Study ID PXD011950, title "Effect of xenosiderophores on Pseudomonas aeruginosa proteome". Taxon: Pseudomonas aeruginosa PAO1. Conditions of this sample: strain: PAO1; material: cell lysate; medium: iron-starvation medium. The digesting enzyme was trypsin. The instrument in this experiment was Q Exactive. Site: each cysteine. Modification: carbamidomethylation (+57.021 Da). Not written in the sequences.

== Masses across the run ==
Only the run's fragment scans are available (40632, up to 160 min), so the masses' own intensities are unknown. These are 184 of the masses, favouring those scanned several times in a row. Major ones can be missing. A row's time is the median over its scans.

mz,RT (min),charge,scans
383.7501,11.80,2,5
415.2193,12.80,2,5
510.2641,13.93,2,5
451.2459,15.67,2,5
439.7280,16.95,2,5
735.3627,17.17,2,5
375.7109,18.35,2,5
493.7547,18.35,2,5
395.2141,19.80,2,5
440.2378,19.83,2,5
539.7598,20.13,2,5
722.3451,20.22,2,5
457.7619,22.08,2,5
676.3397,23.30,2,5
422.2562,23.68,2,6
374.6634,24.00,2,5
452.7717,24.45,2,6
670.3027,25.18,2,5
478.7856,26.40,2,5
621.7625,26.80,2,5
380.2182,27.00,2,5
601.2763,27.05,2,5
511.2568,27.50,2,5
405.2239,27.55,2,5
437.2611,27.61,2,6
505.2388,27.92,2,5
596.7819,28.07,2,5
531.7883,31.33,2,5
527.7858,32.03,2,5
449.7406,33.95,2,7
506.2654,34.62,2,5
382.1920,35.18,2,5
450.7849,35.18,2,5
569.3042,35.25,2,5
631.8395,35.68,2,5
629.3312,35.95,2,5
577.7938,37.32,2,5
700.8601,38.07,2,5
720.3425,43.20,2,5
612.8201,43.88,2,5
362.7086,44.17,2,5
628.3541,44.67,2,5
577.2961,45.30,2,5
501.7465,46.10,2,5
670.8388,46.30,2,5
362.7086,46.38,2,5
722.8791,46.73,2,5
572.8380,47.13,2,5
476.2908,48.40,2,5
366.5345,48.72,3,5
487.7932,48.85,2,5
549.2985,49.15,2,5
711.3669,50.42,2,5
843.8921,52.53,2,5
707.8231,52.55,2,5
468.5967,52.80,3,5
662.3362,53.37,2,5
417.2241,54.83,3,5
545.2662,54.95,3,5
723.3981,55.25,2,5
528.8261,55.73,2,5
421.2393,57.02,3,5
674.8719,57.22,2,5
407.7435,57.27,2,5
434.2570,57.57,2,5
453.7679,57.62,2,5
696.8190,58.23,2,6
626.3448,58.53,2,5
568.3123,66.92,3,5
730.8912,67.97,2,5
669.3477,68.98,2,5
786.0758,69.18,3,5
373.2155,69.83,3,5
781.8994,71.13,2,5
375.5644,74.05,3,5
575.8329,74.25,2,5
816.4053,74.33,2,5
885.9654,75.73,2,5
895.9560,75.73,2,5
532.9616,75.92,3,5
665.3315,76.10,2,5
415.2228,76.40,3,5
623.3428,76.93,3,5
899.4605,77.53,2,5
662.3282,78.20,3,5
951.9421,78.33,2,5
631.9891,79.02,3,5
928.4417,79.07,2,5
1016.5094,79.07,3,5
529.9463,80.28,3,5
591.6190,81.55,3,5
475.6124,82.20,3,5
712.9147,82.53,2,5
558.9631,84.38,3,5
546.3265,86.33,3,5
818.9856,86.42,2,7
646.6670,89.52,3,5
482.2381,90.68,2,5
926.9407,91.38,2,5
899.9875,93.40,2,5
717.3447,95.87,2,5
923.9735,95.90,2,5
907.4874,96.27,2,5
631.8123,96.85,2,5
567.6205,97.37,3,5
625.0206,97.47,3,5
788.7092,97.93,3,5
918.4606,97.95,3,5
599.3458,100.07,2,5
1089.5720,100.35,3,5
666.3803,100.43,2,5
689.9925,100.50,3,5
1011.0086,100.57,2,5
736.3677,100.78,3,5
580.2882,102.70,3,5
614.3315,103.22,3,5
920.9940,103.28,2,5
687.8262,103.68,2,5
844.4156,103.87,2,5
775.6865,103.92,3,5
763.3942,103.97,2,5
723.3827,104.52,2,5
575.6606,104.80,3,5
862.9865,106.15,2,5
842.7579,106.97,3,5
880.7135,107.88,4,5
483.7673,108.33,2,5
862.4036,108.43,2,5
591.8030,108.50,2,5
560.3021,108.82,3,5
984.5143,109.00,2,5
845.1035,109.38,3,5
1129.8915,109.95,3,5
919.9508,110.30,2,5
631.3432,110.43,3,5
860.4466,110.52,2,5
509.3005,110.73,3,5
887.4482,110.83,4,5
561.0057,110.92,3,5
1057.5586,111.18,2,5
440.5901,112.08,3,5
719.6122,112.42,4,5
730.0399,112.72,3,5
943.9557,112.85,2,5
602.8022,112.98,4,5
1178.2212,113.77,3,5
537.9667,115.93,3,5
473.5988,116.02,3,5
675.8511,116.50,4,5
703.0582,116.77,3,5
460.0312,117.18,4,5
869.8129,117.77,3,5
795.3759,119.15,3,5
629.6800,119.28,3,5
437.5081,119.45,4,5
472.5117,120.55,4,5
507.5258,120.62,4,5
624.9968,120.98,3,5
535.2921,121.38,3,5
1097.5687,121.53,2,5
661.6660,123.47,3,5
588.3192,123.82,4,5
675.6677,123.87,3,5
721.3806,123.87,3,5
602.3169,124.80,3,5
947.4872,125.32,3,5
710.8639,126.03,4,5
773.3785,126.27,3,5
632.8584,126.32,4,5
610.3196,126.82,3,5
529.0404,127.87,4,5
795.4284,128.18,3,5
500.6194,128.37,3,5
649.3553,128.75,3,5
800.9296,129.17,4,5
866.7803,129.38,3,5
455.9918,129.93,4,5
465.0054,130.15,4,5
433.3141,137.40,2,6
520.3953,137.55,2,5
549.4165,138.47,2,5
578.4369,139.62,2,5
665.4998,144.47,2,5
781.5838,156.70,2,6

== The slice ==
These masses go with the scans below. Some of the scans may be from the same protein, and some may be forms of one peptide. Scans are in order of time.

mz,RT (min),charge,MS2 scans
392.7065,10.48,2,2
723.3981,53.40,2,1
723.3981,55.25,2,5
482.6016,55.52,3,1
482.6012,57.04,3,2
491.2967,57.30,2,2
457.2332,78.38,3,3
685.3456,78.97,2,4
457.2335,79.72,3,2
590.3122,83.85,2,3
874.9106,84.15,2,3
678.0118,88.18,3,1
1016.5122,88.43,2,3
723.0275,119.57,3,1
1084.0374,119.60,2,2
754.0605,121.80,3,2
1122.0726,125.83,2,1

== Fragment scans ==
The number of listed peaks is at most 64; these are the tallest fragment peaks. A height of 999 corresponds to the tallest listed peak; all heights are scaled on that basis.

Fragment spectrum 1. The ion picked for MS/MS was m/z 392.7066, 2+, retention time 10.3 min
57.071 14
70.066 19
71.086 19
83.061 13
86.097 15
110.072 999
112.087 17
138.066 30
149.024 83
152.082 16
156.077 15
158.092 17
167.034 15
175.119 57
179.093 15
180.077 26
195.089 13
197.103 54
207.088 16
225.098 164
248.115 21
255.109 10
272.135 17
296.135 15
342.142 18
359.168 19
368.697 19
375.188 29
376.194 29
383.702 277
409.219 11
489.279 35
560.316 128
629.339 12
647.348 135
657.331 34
Peptide: HSALSNR
Confidence: 0.99
From: Probable non-ribosomal peptide synthetase (PA2402, Q9I179)
What each peak is:
110.072  Imm-H
383.702  parent-H2O++
225.098  b2
647.348  y6
560.316  y5
175.119  y1
197.103  a2
489.279  y4
376.194  y3
359.168  y3-NH3
112.087  Imm-R-NH3
272.135  y2-NH3
158.092  y1-NH3
207.088  b2-H2O
86.097  Imm-L/I
296.135  b3
629.339  y6-H2O
409.219  b4

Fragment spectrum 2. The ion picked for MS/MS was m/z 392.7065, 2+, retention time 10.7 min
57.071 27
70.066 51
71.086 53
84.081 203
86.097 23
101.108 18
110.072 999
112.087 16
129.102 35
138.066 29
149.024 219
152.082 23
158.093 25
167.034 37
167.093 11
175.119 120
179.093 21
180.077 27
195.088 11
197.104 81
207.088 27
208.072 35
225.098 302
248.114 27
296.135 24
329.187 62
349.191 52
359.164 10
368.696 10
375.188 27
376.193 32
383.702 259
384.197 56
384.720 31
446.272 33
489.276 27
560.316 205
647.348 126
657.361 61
Same precursor as scan 1 and at about the same time. Shared peaks include scan 1's b2, b3, y1, y3, y4, y5 and y6.
Peptide: HSALSNR
Confidence: 0.99
From: Probable non-ribosomal peptide synthetase (PA2402, Q9I179)
What each peak is:
110.072  Imm-H
225.098  b2
383.702  parent-H2O++
560.316  y5
647.348  y6
175.119  y1
197.104  a2
384.197  parent-NH3++
376.193  y3
489.276  y4
207.088  b2-H2O
158.093  y1-NH3
296.135  b3
86.097  Imm-L/I
112.087  Imm-R-NH3
359.164  y3-NH3

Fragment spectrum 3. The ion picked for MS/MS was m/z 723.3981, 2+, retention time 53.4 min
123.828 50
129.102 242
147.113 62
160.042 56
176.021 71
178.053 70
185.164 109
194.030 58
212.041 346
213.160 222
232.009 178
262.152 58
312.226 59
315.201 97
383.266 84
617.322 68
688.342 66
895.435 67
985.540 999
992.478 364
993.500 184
Peptide: LVVAAPGDHRDPAK
Confidence: 0.99
From: Probable non-ribosomal peptide synthetase (PA2402, Q9I179)
What each peak is:
992.478  y9
129.102  y1-H2O
213.160  b2
185.164  a2
315.201  y3
383.266  b4
617.322  y12++
895.435  y8
147.113  y1
312.226  b3

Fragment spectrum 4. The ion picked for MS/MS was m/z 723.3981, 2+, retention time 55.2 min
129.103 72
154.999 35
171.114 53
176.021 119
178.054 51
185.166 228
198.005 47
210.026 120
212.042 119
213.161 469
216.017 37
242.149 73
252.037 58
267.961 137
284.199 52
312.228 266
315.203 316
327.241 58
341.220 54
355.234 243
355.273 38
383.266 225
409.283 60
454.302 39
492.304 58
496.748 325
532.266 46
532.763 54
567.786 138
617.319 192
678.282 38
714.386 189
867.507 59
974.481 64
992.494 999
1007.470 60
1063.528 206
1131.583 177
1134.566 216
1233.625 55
The same precursor as scan 3, but 2 min later. Shared peaks include scan 3's b2, b3, b4, y3, y9 and y12++.
Peptide: LVVAAPGDHRDPAK
Confidence: 0.90
From: Probable non-ribosomal peptide synthetase (PA2402, Q9I179)
What each peak is:
992.494  y9
213.161  b2
496.748  y9++
315.203  y3
312.228  b3
185.166  a2
383.266  b4
1134.566  y11
1063.528  y10
617.319  y12++
714.386  parent-H2O++
1131.583  b11
567.786  y11++
242.149  int. VAA
129.103  y1-H2O
974.481  y9-H2O
1233.625  y12
532.763  y10++ 13C
341.220  int. VVAA
171.114  int. VA
532.266  y10++
454.302  b5
355.273  a4

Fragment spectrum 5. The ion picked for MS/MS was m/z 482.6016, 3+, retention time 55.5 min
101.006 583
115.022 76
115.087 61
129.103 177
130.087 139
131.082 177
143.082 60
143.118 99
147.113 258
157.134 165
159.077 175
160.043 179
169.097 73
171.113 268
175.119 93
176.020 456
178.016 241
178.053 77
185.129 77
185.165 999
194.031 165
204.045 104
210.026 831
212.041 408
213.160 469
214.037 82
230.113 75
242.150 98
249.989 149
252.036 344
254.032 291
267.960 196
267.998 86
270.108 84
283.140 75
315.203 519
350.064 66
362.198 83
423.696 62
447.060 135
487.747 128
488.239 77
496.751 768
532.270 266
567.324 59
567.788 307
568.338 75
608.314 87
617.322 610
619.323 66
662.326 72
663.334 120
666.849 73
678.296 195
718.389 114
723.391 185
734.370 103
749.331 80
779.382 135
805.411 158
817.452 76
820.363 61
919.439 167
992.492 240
Same neutral mass as scan 3, in a different charge state, but 2 min later. Recurring here: that scan's b2, y1, y3, y9 and y12++.
Peptide: LVVAAPGDHRDPAK
Confidence: 0.99
From: Probable non-ribosomal peptide synthetase (PA2402, Q9I179)
What each peak is:
185.165  a2
496.751  y9++
617.322  y12++
315.203  y3
213.160  b2
567.788  y11++
171.113  int. VA
532.270  y10++
147.113  y1
992.492  y9
678.296  int. PGDHRD
129.103  y1-H2O
130.087  y1-NH3
487.747  y9-H2O++
143.118  int. VA-CO
242.150  int. VAA
608.314  y12-H2O++
270.108  int. PGD
362.198  y6++
488.239  y9-NH3++
169.097  int. AP
115.087  int. AA-CO
143.082  int. AA

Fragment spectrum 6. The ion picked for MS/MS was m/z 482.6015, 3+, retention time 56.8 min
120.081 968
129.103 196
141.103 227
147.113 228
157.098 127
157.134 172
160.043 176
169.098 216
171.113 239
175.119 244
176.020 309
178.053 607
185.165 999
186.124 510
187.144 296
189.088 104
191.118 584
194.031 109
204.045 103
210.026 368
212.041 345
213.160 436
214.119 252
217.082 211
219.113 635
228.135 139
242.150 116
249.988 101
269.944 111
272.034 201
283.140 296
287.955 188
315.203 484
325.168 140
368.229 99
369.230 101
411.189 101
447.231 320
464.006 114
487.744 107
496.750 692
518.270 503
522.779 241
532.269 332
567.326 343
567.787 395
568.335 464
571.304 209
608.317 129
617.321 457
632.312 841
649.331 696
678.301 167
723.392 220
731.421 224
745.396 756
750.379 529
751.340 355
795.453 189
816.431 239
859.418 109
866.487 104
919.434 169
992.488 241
Same precursor as scan 5. Shared peaks include scan 5's b2, y1, y3, y9, y9++, y10++, y11++ and y12++.
Peptide: LVVAAPGDHRDPAK
Confidence: 0.99
From: Probable non-ribosomal peptide synthetase (PA2402, Q9I179)
What each peak is:
185.165  a2
496.750  y9++
315.203  y3
617.321  y12++
213.160  b2
567.787  y11++
532.269  y10++
992.488  y9
147.113  y1
723.392  parent++
129.103  y1-H2O
678.301  int. PGDHRD
608.317  y12-H2O++
242.150  int. VAA
487.744  y9-H2O++
Probable co-eluting peptide: FALNASNAR, 2+, precursor 482.25. Ions: y1 175.119, b2 219.113, y4 447.231, y5 518.270, y6 632.312, y7 745.396, y8 816.431

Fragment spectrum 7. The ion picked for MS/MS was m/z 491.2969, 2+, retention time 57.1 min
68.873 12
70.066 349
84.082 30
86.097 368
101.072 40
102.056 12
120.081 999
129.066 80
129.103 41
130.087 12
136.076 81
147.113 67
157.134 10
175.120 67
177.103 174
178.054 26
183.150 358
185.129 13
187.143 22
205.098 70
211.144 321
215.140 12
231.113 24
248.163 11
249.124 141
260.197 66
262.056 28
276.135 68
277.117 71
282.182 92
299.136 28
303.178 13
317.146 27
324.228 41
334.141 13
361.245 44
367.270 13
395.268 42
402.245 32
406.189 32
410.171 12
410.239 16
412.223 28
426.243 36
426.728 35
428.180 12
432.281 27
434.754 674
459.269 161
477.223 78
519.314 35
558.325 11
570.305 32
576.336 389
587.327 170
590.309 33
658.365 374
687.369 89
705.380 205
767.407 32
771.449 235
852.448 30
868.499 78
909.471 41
Peptide: LPLAQGVQR
Confidence: 0.99
From: Probable non-ribosomal peptide synthetase (PA2402, Q9I179)
What each peak is:
434.754  y8++
658.365  y6
86.097  Imm-L/I
183.150  a2
70.066  Imm-P
211.144  b2
771.449  y7
587.327  y5
459.269  y4
282.182  int. PLA
868.499  y8
175.120  y1
395.268  b4
324.228  b3
101.072  Imm-Q
426.243  y8-NH3++
570.305  y5-NH3
402.245  y3
410.239  int. PLAQ
185.129  int. LA
303.178  y2
367.270  a4
157.134  int. LA-CO
Probable co-eluting peptide: AGFEGSATLK, 2+, precursor 490.76. Ions: b2 129.066, y1 147.113, y2 260.197, b3 276.135, y3 361.245, y4 432.281, y5 519.314, y6 576.336, y7 705.380, y8 852.448, y9 909.471

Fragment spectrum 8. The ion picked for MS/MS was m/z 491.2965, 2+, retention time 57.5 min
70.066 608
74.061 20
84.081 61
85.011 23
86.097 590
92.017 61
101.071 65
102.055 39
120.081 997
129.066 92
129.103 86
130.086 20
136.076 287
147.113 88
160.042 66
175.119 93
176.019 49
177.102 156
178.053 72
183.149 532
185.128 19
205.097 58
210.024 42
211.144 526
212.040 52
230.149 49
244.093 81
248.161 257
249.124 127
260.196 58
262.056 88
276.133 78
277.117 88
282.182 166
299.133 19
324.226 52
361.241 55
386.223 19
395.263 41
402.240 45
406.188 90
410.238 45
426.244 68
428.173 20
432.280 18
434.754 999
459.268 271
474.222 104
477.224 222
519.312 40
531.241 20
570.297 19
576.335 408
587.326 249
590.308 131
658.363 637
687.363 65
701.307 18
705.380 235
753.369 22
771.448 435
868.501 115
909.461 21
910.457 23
Same precursor as scan 7 and at about the same time. Recurring here: that scan's b4, y1, y4, y5, y6, y7, y8 and y8++.
Peptide: LPLAQGVQR
Confidence: 0.99
From: Probable non-ribosomal peptide synthetase (PA2402, Q9I179)
What each peak is:
434.754  y8++
658.363  y6
70.066  Imm-P
86.097  Imm-L/I
183.149  a2
211.144  b2
771.448  y7
459.268  y4
587.326  y5
282.182  int. PLA
868.501  y8
175.119  y1
426.244  y8-NH3++
101.071  Imm-Q
324.226  b3
410.238  int. PLAQ
395.263  b4
570.297  y5-NH3
185.128  int. LA
Probable co-eluting peptide: AGFEGSATLK, 2+, precursor 490.76. Ions: b2 129.066, y1 147.113, y2 260.196, b3 276.133, y4 432.280, y5 519.312, y6 576.335, y7 705.380

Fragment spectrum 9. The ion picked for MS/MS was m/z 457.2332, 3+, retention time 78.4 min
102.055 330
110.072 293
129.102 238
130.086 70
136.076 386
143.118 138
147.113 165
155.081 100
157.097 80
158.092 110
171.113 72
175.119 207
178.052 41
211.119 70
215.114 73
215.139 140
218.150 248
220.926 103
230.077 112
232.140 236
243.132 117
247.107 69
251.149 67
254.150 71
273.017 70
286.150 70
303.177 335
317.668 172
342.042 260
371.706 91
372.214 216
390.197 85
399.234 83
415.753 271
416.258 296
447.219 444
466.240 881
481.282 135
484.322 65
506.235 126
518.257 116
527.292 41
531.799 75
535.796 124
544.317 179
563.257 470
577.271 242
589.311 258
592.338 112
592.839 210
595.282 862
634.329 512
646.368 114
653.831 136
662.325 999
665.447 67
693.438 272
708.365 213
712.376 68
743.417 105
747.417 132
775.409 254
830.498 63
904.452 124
Peptide: YRADGVIEYAGR
Confidence: 0.99
From: Probable non-ribosomal peptide synthetase (PA2402, Q9I179)
What each peak is:
662.325  b6
466.240  y4
595.282  y5
634.329  a6
563.257  b5
136.076  Imm-Y
303.177  y3
102.055  Imm-E
775.409  b7
577.271  y5-H2O
129.102  int. GV-CO
232.140  y2
708.365  y6
175.119  y1
215.139  int. IE-CO
747.417  a7
506.235  b4
904.452  b8
243.132  int. IE
158.092  y1-NH3
157.097  int. GV
215.114  y2-NH3
286.150  y3-NH3

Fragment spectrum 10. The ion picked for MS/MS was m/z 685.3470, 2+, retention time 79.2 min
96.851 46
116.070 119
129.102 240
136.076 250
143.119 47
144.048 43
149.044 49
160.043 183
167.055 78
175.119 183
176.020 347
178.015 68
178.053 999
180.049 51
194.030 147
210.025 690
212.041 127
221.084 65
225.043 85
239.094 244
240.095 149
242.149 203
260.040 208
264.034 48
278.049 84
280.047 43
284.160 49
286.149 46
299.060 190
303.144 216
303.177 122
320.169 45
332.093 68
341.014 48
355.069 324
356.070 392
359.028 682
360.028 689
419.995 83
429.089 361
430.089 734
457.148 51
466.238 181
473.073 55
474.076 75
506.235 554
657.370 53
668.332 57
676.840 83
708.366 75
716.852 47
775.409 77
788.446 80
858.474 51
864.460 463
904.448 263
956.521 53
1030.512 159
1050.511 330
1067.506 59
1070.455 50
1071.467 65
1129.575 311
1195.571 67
Same neutral mass as scan 9, at another charge. Recurring here: scan 9's b4, b7, b8, y1, y3, y4 and y6.
Peptide: YRADGVIEYAGR
Confidence: 0.99
From: Probable non-ribosomal peptide synthetase (PA2402, Q9I179)
What each peak is:
506.235  b4
864.460  y8
1050.511  y10
904.448  b8
136.076  Imm-Y
303.144  b2-NH3
175.119  y1
466.238  y4
303.177  y3
676.840  parent-NH3++
775.409  b7
708.366  y6
1195.571  b11
1067.506  b9
286.149  y3-NH3
320.169  b2

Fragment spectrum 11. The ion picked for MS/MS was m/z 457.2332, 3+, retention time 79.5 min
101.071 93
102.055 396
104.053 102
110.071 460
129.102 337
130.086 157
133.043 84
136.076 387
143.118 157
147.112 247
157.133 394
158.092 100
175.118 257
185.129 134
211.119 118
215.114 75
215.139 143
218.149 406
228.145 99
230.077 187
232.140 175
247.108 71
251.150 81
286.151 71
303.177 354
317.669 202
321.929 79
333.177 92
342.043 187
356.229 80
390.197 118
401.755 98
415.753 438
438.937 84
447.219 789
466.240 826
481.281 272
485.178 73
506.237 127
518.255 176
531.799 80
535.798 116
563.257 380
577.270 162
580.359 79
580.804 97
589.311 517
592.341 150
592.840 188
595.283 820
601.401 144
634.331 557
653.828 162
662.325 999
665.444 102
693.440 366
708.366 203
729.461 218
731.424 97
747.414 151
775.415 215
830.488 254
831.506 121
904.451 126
Same precursor as scan 9. Shared peaks include scan 9's b7, b8, y1, y2, y3, y4, y5 and y6.
Peptide: YRADGVIEYAGR
Confidence: 0.99
From: Probable non-ribosomal peptide synthetase (PA2402, Q9I179)
What each peak is:
662.325  b6
466.240  y4
595.283  y5
634.331  a6
102.055  Imm-E
136.076  Imm-Y
563.257  b5
303.177  y3
175.118  y1
775.415  b7
708.366  y6
232.140  y2
577.270  y5-H2O
747.414  a7
506.237  b4
904.451  b8
158.092  y1-NH3
215.114  y2-NH3
286.151  y3-NH3

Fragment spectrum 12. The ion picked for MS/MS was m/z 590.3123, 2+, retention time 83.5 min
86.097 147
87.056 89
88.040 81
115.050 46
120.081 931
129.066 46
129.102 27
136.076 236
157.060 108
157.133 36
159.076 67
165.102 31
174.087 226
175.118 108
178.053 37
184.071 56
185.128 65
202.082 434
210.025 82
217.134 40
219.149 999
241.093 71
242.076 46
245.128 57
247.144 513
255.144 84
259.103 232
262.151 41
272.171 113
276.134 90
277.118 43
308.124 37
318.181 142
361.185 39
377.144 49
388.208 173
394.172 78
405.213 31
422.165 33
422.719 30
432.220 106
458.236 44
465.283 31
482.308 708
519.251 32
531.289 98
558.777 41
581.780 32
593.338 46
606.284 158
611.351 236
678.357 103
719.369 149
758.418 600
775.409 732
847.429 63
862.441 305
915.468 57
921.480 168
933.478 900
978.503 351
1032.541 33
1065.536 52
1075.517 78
Peptide: FVASPFVAGER
Confidence: 0.99
From: Probable non-ribosomal peptide synthetase (PA2402, Q9I179)
What each peak is:
219.149  a2
120.081  Imm-F
933.478  y9
775.409  y7
247.144  b2
862.441  y8
388.208  y7++
318.181  b3
175.118  y1
432.220  y4
678.357  y6
531.289  y5
159.076  int. AS
915.468  y9-H2O
245.128  int. PF
129.066  int. AG
458.236  y9-H2O++
217.134  int. PF-CO
361.185  y3
1032.541  y10
405.213  b4
422.719  y8-H2O++
Probable co-eluting peptide: NSGYFEPLPR, 2+, precursor 590.29. Ions: b2 202.082, b3 259.103, y2 272.171, b4 422.165, y4 482.308, y5 611.351, y6 758.418, y7 921.480, y8 978.503, y9 1065.536

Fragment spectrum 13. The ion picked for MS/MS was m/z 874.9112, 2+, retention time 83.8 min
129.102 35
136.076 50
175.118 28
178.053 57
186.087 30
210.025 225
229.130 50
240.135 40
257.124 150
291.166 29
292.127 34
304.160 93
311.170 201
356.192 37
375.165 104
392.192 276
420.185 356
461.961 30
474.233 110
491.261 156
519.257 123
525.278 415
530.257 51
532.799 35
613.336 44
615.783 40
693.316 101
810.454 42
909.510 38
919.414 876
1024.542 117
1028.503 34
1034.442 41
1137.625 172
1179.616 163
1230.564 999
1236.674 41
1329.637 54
Peptide: AGGAYVPVDPEYPEER
Confidence: 0.99
From: Probable non-ribosomal peptide synthetase (PA2402, Q9I179)
What each peak is:
1230.564  y10
919.414  y7
420.185  b5
392.192  a5
491.261  a6
257.124  b4
519.257  b6
693.316  y5
304.160  y2
1329.637  y11
530.257  y4
136.076  Imm-Y
229.130  a4
1034.442  y8
615.783  y10++
292.127  int. GAY
186.087  b3
175.118  y1
Probable co-eluting peptide: LSNAQVIDVTAIPHSGK, 2+, precursor 875.48. Ions: y3 291.166, y5 525.278, y9 909.510, y10 1024.542, y11 1137.625

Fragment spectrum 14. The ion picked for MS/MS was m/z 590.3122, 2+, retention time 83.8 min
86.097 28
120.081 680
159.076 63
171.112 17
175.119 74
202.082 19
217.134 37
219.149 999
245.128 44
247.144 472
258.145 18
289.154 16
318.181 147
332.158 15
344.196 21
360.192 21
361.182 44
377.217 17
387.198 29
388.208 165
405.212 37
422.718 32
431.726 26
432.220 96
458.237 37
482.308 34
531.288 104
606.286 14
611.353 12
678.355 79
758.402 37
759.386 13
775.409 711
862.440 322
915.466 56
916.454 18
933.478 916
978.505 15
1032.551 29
Same precursor as scan 12 and at about the same time. The peaks in common include scan 12's y4, y5, y6, y7, y7++, y8, y9 and y10.
Peptide: FVASPFVAGER
Confidence: 0.99
From: Probable non-ribosomal peptide synthetase (PA2402, Q9I179)
What each peak is:
219.149  a2
933.478  y9
775.409  y7
120.081  Imm-F
247.144  b2
862.440  y8
388.208  y7++
318.181  b3
531.288  y5
432.220  y4
678.355  y6
175.119  y1
159.076  int. AS
915.466  y9-H2O
361.182  y3
245.128  int. PF
458.237  y9-H2O++
405.212  b4
217.134  int. PF-CO
422.718  y8-H2O++
1032.551  y10
387.198  b4-H2O
431.726  y8++
344.196  int. PFV
916.454  y9-NH3
258.145  int. VAS
171.112  int. VA
377.217  a4
332.158  int. SPF

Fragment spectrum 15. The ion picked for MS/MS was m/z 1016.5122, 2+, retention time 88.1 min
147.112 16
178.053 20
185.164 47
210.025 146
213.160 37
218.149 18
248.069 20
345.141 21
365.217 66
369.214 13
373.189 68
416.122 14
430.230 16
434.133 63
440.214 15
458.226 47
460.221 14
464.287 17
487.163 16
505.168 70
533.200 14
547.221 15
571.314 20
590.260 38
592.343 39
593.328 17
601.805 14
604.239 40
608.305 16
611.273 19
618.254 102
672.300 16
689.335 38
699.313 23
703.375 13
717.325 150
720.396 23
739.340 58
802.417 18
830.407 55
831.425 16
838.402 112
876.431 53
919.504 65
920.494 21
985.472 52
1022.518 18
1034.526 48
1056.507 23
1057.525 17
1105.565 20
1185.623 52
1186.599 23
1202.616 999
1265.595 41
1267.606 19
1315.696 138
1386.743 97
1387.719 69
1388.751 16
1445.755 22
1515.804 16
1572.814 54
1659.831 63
Peptide: IVCSGEALPADAQQQVFAK
Confidence: 0.99
From: Probable non-ribosomal peptide synthetase (PA2402, Q9I179)
What each peak is:
1202.616  y11
717.325  b7
1315.696  y12
1386.743  y13
373.189  b3
365.217  y3
919.504  y8
434.133  int. CSGE
1659.831  y16
830.407  b8
1572.814  y15
1034.526  y9
185.164  a2
592.343  y5
213.160  b2
720.396  y6
699.313  b7-H2O
345.141  int. SGEA
248.069  int. CS
1105.565  y10
611.273  int. PADAQQ
802.417  a8
218.149  y2
464.287  y4
1515.804  y14
831.425  y7-NH3
147.112  y1
460.221  b4
601.805  y11++
703.375  y6-NH3

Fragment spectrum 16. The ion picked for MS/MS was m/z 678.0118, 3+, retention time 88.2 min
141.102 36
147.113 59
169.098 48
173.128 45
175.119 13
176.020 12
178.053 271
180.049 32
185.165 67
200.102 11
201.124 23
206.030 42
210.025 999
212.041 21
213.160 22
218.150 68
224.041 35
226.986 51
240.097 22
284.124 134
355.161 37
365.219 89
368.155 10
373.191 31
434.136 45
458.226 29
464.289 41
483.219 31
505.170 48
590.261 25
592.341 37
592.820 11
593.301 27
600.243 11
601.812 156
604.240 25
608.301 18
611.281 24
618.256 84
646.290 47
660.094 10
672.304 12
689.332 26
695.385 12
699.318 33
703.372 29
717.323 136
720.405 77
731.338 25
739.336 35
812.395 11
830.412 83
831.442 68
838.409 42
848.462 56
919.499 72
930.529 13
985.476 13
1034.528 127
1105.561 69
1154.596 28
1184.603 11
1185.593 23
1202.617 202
The same neutral mass as scan 15, in a different charge state and at about the same time. The peaks in common include scan 15's y4, y5, y6, y8, y9, y10, y11 and y11++.
Peptide: IVCSGEALPADAQQQVFAK
Confidence: 0.99
From: Probable non-ribosomal peptide synthetase (PA2402, Q9I179)
What each peak is:
1202.617  y11
601.812  y11++
717.323  b7
284.124  int. PAD
1034.528  y9
365.219  y3
830.412  b8
720.405  y6
919.499  y8
1105.561  y10
218.150  y2
831.442  y7-NH3
185.165  a2
147.113  y1
848.462  y7
169.098  int. PA
646.290  b6
434.136  int. CSGE
464.289  y4
592.341  y5
355.161  int. PADA
141.102  int. PA-CO
699.318  b7-H2O
373.191  b3
483.219  int. PADAQ
703.372  y6-NH3
593.301  y11-NH3++
689.332  a7
611.281  int. PADAQQ
1185.593  y11-NH3
201.124  y2-NH3
213.160  b2
812.395  b8-H2O
200.102  int. AQ
1184.603  y11-H2O

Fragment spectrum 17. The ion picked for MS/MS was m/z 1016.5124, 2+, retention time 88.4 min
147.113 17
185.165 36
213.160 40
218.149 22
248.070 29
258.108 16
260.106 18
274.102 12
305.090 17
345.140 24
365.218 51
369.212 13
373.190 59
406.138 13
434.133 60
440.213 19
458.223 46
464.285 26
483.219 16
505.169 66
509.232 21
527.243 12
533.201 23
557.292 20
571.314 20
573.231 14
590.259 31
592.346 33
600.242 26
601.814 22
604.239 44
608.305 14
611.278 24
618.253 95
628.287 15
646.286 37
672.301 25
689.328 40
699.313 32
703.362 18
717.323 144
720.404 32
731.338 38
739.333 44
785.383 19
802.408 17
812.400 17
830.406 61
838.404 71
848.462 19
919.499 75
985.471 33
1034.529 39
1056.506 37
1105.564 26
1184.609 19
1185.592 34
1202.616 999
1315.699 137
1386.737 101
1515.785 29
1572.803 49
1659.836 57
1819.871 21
Same precursor as scan 15 and at about the same time. The peaks in common include scan 15's y10, y11, y11++, y12, y13, y14, y15 and y16.
Peptide: IVCSGEALPADAQQQVFAK
Confidence: 0.99
From: Probable non-ribosomal peptide synthetase (PA2402, Q9I179)
What each peak is:
1202.616  y11
717.323  b7
1315.699  y12
1386.737  y13
919.499  y8
830.406  b8
434.133  int. CSGE
373.190  b3
1659.836  y16
365.218  y3
1572.803  y15
689.328  a7
213.160  b2
1034.529  y9
646.286  b6
185.165  a2
1185.592  y11-NH3
592.346  y5
720.404  y6
699.313  b7-H2O
1515.785  y14
248.070  int. CS
1105.564  y10
464.285  y4
611.278  int. PADAQQ
345.140  int. SGEA
601.814  y11++
218.149  y2
1819.871  y17
1184.609  y11-H2O
848.462  y7
260.106  int. VC
147.113  y1
812.400  b8-H2O
305.090  int. CSG
802.408  a8
258.108  int. GEA
483.219  int. PADAQ
274.102  int. SGE

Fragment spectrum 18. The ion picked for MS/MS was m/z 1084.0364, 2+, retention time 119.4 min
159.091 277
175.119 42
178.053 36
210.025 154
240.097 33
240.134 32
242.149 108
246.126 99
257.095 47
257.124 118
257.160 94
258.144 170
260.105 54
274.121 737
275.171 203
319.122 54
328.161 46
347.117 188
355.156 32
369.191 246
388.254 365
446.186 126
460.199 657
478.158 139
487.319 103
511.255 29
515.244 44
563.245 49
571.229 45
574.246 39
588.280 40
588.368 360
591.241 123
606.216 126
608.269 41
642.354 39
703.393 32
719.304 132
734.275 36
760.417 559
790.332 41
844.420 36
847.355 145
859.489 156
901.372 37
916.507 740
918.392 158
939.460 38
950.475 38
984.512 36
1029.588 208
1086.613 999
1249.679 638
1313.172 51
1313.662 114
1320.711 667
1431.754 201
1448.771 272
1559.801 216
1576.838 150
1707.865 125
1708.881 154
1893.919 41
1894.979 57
Peptide: LCWMQQAYGLGVGDTVLQK
Confidence: 0.99
From: Probable non-ribosomal peptide synthetase (PA2402, Q9I179)
What each peak is:
1086.613  y11
916.507  y9
274.121  b2
1320.711  y13
460.199  b3
1249.679  y12
760.417  y7
388.254  y3
588.368  y5
159.091  Imm-W
1448.771  y14
1559.801  y15-NH3
1029.588  y10
275.171  y2
1431.754  y14-NH3
347.117  int. CW
258.144  y2-NH3
918.392  b7
859.489  y8
1708.881  y16 13C
1576.838  y15
847.355  b6
478.158  int. CWM
719.304  b5
446.186  int. WMQ
606.216  int. CWMQ
1707.865  y16
591.241  b4
257.124  int. QQ
242.149  int. LQ
487.319  y4
246.126  a2
257.160  y2-H2O
260.105  int. MQ
319.122  int. CW-CO
563.245  a4
328.161  int. QQA
574.246  int. WMQQ
901.372  b7-NH3
703.393  y6

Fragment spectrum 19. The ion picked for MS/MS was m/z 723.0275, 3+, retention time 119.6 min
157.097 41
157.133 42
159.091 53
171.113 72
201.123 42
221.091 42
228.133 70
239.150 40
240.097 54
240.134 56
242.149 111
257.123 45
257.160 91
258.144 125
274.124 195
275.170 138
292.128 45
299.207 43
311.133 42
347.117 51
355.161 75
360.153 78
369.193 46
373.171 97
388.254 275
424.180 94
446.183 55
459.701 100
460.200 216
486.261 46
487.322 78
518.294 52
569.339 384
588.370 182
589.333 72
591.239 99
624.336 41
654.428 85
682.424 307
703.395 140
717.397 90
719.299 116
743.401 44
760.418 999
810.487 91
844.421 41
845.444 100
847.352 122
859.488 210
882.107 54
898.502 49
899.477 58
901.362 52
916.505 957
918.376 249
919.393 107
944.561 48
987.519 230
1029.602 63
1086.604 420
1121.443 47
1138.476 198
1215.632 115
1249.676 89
The same neutral mass as scan 18, at another charge and at about the same time. Recurring here: scan 18's y4, y5, y6, y7, y8, y9, y11 and y12.
Peptide: LCWMQQAYGLGVGDTVLQK
Confidence: 0.99
From: Probable non-ribosomal peptide synthetase (PA2402, Q9I179)
What each peak is:
760.418  y7
916.505  y9
1086.604  y11
388.254  y3
460.200  b3
859.488  y8
1138.476  b9
274.124  b2
588.370  y5
703.395  y6
275.170  y2
258.144  y2-NH3
847.352  b6
719.299  b5
242.149  int. LQ
591.239  b4
373.171  int. VGDT
257.160  y2-H2O
1249.676  y12
487.322  y4
171.113  int. GL
228.133  int. GLG
899.477  y9-NH3
446.183  int. WMQ
159.091  Imm-W
901.362  b7-NH3
347.117  int. CW
898.502  y9-H2O
1121.443  b9-NH3
292.128  int. AYG
257.123  int. QQ
221.091  int. YG
201.123  int. TV
157.097  int. GV

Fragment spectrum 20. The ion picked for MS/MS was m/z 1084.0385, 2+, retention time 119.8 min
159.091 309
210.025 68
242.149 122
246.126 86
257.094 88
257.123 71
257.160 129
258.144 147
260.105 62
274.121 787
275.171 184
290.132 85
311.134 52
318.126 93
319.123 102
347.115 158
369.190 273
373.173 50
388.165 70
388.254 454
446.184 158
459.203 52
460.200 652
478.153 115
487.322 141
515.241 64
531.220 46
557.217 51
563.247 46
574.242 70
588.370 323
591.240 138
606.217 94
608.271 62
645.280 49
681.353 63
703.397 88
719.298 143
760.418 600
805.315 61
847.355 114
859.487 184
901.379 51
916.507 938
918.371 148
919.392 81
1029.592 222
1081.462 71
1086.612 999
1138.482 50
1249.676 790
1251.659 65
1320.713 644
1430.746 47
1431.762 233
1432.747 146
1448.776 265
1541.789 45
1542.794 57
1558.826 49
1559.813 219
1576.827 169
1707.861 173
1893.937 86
The same neutral mass as scan 19, at another charge and at about the same time. The peaks in common include that scan's y4, y5, y6, y7, y8, y9, y11 and y12.
Peptide: LCWMQQAYGLGVGDTVLQK
Confidence: 0.99
From: Probable non-ribosomal peptide synthetase (PA2402, Q9I179)
What each peak is:
1086.612  y11
916.507  y9
1249.676  y12
274.121  b2
460.200  b3
1320.713  y13
760.418  y7
388.254  y3
588.370  y5
159.091  Imm-W
1448.776  y14
1029.592  y10
1559.813  y15-NH3
859.487  y8
275.171  y2
1707.861  y16
1576.827  y15
347.115  int. CW
446.184  int. WMQ
258.144  y2-NH3
719.298  b5
487.322  y4
591.240  b4
257.160  y2-H2O
242.149  int. LQ
478.153  int. CWM
847.355  b6
319.123  int. CW-CO
606.217  int. CWMQ
318.126  int. WM
703.397  y6
246.126  a2
1893.937  y17
290.132  int. WM-CO
1081.462  b8
257.123  int. QQ
574.242  int. WMQQ
388.165  int. MQQ
260.105  int. MQ
459.203  int. MQQA
373.173  int. VGDT
1138.482  b9
1558.826  y15-H2O
563.247  a4

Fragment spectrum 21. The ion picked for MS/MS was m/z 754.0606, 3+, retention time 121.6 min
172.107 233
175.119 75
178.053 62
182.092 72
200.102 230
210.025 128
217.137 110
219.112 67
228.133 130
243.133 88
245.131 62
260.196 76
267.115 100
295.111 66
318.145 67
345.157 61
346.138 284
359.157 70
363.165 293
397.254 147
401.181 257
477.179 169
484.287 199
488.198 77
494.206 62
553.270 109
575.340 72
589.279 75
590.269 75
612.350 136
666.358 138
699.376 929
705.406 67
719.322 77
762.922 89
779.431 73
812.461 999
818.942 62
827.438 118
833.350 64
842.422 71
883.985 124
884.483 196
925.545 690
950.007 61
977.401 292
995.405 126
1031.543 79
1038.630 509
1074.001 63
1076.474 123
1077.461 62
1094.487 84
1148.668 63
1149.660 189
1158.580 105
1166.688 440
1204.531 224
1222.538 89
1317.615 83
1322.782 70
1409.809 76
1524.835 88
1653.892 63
Peptide: QAYMLEDSGVQLLLSQSHLK
Confidence: 0.99
From: Probable non-ribosomal peptide synthetase (PA2402, Q9I179)
What each peak is:
812.461  y7
699.376  y6
925.545  y8
1038.630  y9
1166.688  y10
363.165  b3
977.401  b9-H2O
346.138  b3-NH3
172.107  a2
200.102  b2
1204.531  b11-H2O
484.287  y4
884.483  y16++ 13C
1149.660  y10-NH3
477.179  b4-NH3
397.254  y3
612.350  y5
228.133  int. VQ
995.405  b9
883.985  y16++
1076.474  b10-H2O
827.438  y15++
217.137  int. ML-CO
267.115  int. YM-CO
762.922  y14++
1222.538  b11
243.133  int. LE
1524.835  y14
1094.487  b10
1317.615  b12-H2O
260.196  y2
1409.809  y13
589.279  b5-H2O
590.269  b5-NH3
182.092  b2-H2O
575.340  y10-NH3++
1322.782  y12
359.157  int. DSGV
705.406  y13++
295.111  int. YM
833.350  b7-H2O
1148.668  y10-H2O
494.206  b4
1077.461  b10-NH3
245.131  int. ML
345.157  b3-H2O

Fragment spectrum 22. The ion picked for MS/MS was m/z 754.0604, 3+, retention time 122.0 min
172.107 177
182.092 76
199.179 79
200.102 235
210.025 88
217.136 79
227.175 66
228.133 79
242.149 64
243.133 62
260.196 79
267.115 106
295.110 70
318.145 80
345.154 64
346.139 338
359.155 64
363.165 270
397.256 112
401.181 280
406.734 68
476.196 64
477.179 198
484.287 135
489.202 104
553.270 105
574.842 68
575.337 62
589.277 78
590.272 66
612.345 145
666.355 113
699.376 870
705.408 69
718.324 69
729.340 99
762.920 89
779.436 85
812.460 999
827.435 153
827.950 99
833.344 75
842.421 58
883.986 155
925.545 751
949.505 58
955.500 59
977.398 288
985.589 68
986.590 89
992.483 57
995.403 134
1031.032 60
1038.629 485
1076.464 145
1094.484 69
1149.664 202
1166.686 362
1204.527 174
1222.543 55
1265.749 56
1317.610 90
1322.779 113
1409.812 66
Same precursor as scan 21 and at about the same time. Recurring here: scan 21's y9, y10, y12, y13, y13++, y14++, y15++ and y16++.
Peptide: QAYMLEDSGVQLLLSQSHLK
Confidence: 0.99
From: Probable non-ribosomal peptide synthetase (PA2402, Q9I179)
What each peak is:
812.460  y7
699.376  y6
925.545  y8
1038.629  y9
1166.686  y10
346.139  b3-NH3
977.398  b9-H2O
363.165  b3
200.102  b2
1149.664  y10-NH3
477.179  b4-NH3
172.107  a2
1204.527  b11-H2O
883.986  y16++
827.435  y15++
1076.464  b10-H2O
612.345  y5
484.287  y4
995.403  b9
1322.779  y12
397.256  y3
267.115  int. YM-CO
489.202  int. MLED
1317.610  b12-H2O
762.920  y14++
228.133  int. VQ
260.196  y2
199.179  int. LL-CO
589.277  b5-H2O
182.092  b2-H2O
833.344  b7-H2O
295.110  int. YM
705.408  y13++
1094.484  b10
718.324  b6-H2O
574.842  y10-H2O++
406.734  y7++
227.175  int. LL
1409.812  y13
345.154  b3-H2O
242.149  int. QL
359.155  int. DSGV
476.196  b4-H2O
243.133  int. LE
575.337  y10-NH3++
1031.032  y18++
949.505  y17++
992.483  b18-NH3++
1265.749  y11
1222.543  b11

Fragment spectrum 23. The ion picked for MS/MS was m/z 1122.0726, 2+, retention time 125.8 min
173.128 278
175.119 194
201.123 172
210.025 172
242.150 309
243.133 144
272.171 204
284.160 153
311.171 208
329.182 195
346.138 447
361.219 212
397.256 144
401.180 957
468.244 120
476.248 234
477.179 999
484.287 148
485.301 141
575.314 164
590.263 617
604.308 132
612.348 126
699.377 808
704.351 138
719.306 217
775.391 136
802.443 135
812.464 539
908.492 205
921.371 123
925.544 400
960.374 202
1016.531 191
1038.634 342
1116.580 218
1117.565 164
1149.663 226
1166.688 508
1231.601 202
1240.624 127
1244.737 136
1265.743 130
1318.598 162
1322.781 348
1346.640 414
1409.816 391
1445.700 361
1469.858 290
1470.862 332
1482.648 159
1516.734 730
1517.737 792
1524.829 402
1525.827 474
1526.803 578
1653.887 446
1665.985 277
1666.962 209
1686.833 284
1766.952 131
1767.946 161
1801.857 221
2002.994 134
Compared with scan 22, the neutral mass is about 17.03 Da lighter. The peaks in common include that scan's y6, y7, y8, y9, y10, y11, y12 and y13. Shifted by that mass: scan 22's b3 to 346.138.
Peptide: [Gln->pyro-Glu]-QAYMLEDSGVQLLLSQSHLK
Confidence: 0.99
From: Probable non-ribosomal peptide synthetase (PA2402, Q9I179)
What each peak is:
477.179  b4
699.377  y6
590.263  b5
812.464  y7
1166.688  y10
1525.827  y14 13C
346.138  b3
1653.887  y15
1524.829  y14
925.544  y8
1409.816  y13
1322.781  y12
1038.634  y9
242.150  int. QL
173.128  int. LS-CO
1149.663  y10-NH3
719.306  b6
311.171  int. LSQ-H2O
960.374  b9-H2O
329.182  int. LSQ
201.123  int. LS
1318.598  b12
1767.946  y16 13C
484.287  y4
243.133  int. LE
397.256  y3
1766.952  y16
1265.743  y11
612.348  y5
921.371  b8

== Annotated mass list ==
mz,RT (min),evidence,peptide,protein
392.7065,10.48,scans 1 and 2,HSALSNR,Probable non-ribosomal peptide synthetase (Q9I179)
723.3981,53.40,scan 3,LVVAAPGDHRDPAK,Probable non-ribosomal peptide synthetase (Q9I179)
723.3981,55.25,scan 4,LVVAAPGDHRDPAK,Probable non-ribosomal peptide synthetase (Q9I179)
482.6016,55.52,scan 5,LVVAAPGDHRDPAK,Probable non-ribosomal peptide synthetase (Q9I179)
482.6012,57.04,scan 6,LVVAAPGDHRDPAK,Probable non-ribosomal peptide synthetase (Q9I179)
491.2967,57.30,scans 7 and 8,LPLAQGVQR,Probable non-ribosomal peptide synthetase (Q9I179)
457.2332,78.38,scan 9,YRADGVIEYAGR,Probable non-ribosomal peptide synthetase (Q9I179)
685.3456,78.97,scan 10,YRADGVIEYAGR,Probable non-ribosomal peptide synthetase (Q9I179)
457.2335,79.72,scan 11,YRADGVIEYAGR,Probable non-ribosomal peptide synthetase (Q9I179)
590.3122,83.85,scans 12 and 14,FVASPFVAGER,Probable non-ribosomal peptide synthetase (Q9I179)
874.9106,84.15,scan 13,AGGAYVPVDPEYPEER,Probable non-ribosomal peptide synthetase (Q9I179)
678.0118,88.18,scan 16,IVCSGEALPADAQQQVFAK,Probable non-ribosomal peptide synthetase (Q9I179)
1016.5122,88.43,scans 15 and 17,IVCSGEALPADAQQQVFAK,Probable non-ribosomal peptide synthetase (Q9I179)
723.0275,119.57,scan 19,LCWMQQAYGLGVGDTVLQK,Probable non-ribosomal peptide synthetase (Q9I179)
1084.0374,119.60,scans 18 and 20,LCWMQQAYGLGVGDTVLQK,Probable non-ribosomal peptide synthetase (Q9I179)
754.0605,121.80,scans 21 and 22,QAYMLEDSGVQLLLSQSHLK,Probable non-ribosomal peptide synthetase (Q9I179)
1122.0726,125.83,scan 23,[Gln->pyro-Glu]-QAYMLEDSGVQLLLSQSHLK,Probable non-ribosomal peptide synthetase (Q9I179)

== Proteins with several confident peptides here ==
- Scans 1, 2, 3, 4, 5, 6, 7, 8, 9, 10, 11, 12, 13, 14, 15, 16, 17, 18, 19, 20, 21, 22 and 23: 9 peptides of Probable non-ribosomal peptide synthetase (PA2402, Q9I179). These scans cover residues 584-628, 675-700, 722-735, 773-791, 874-884 and 894-905 of its 5149 residues.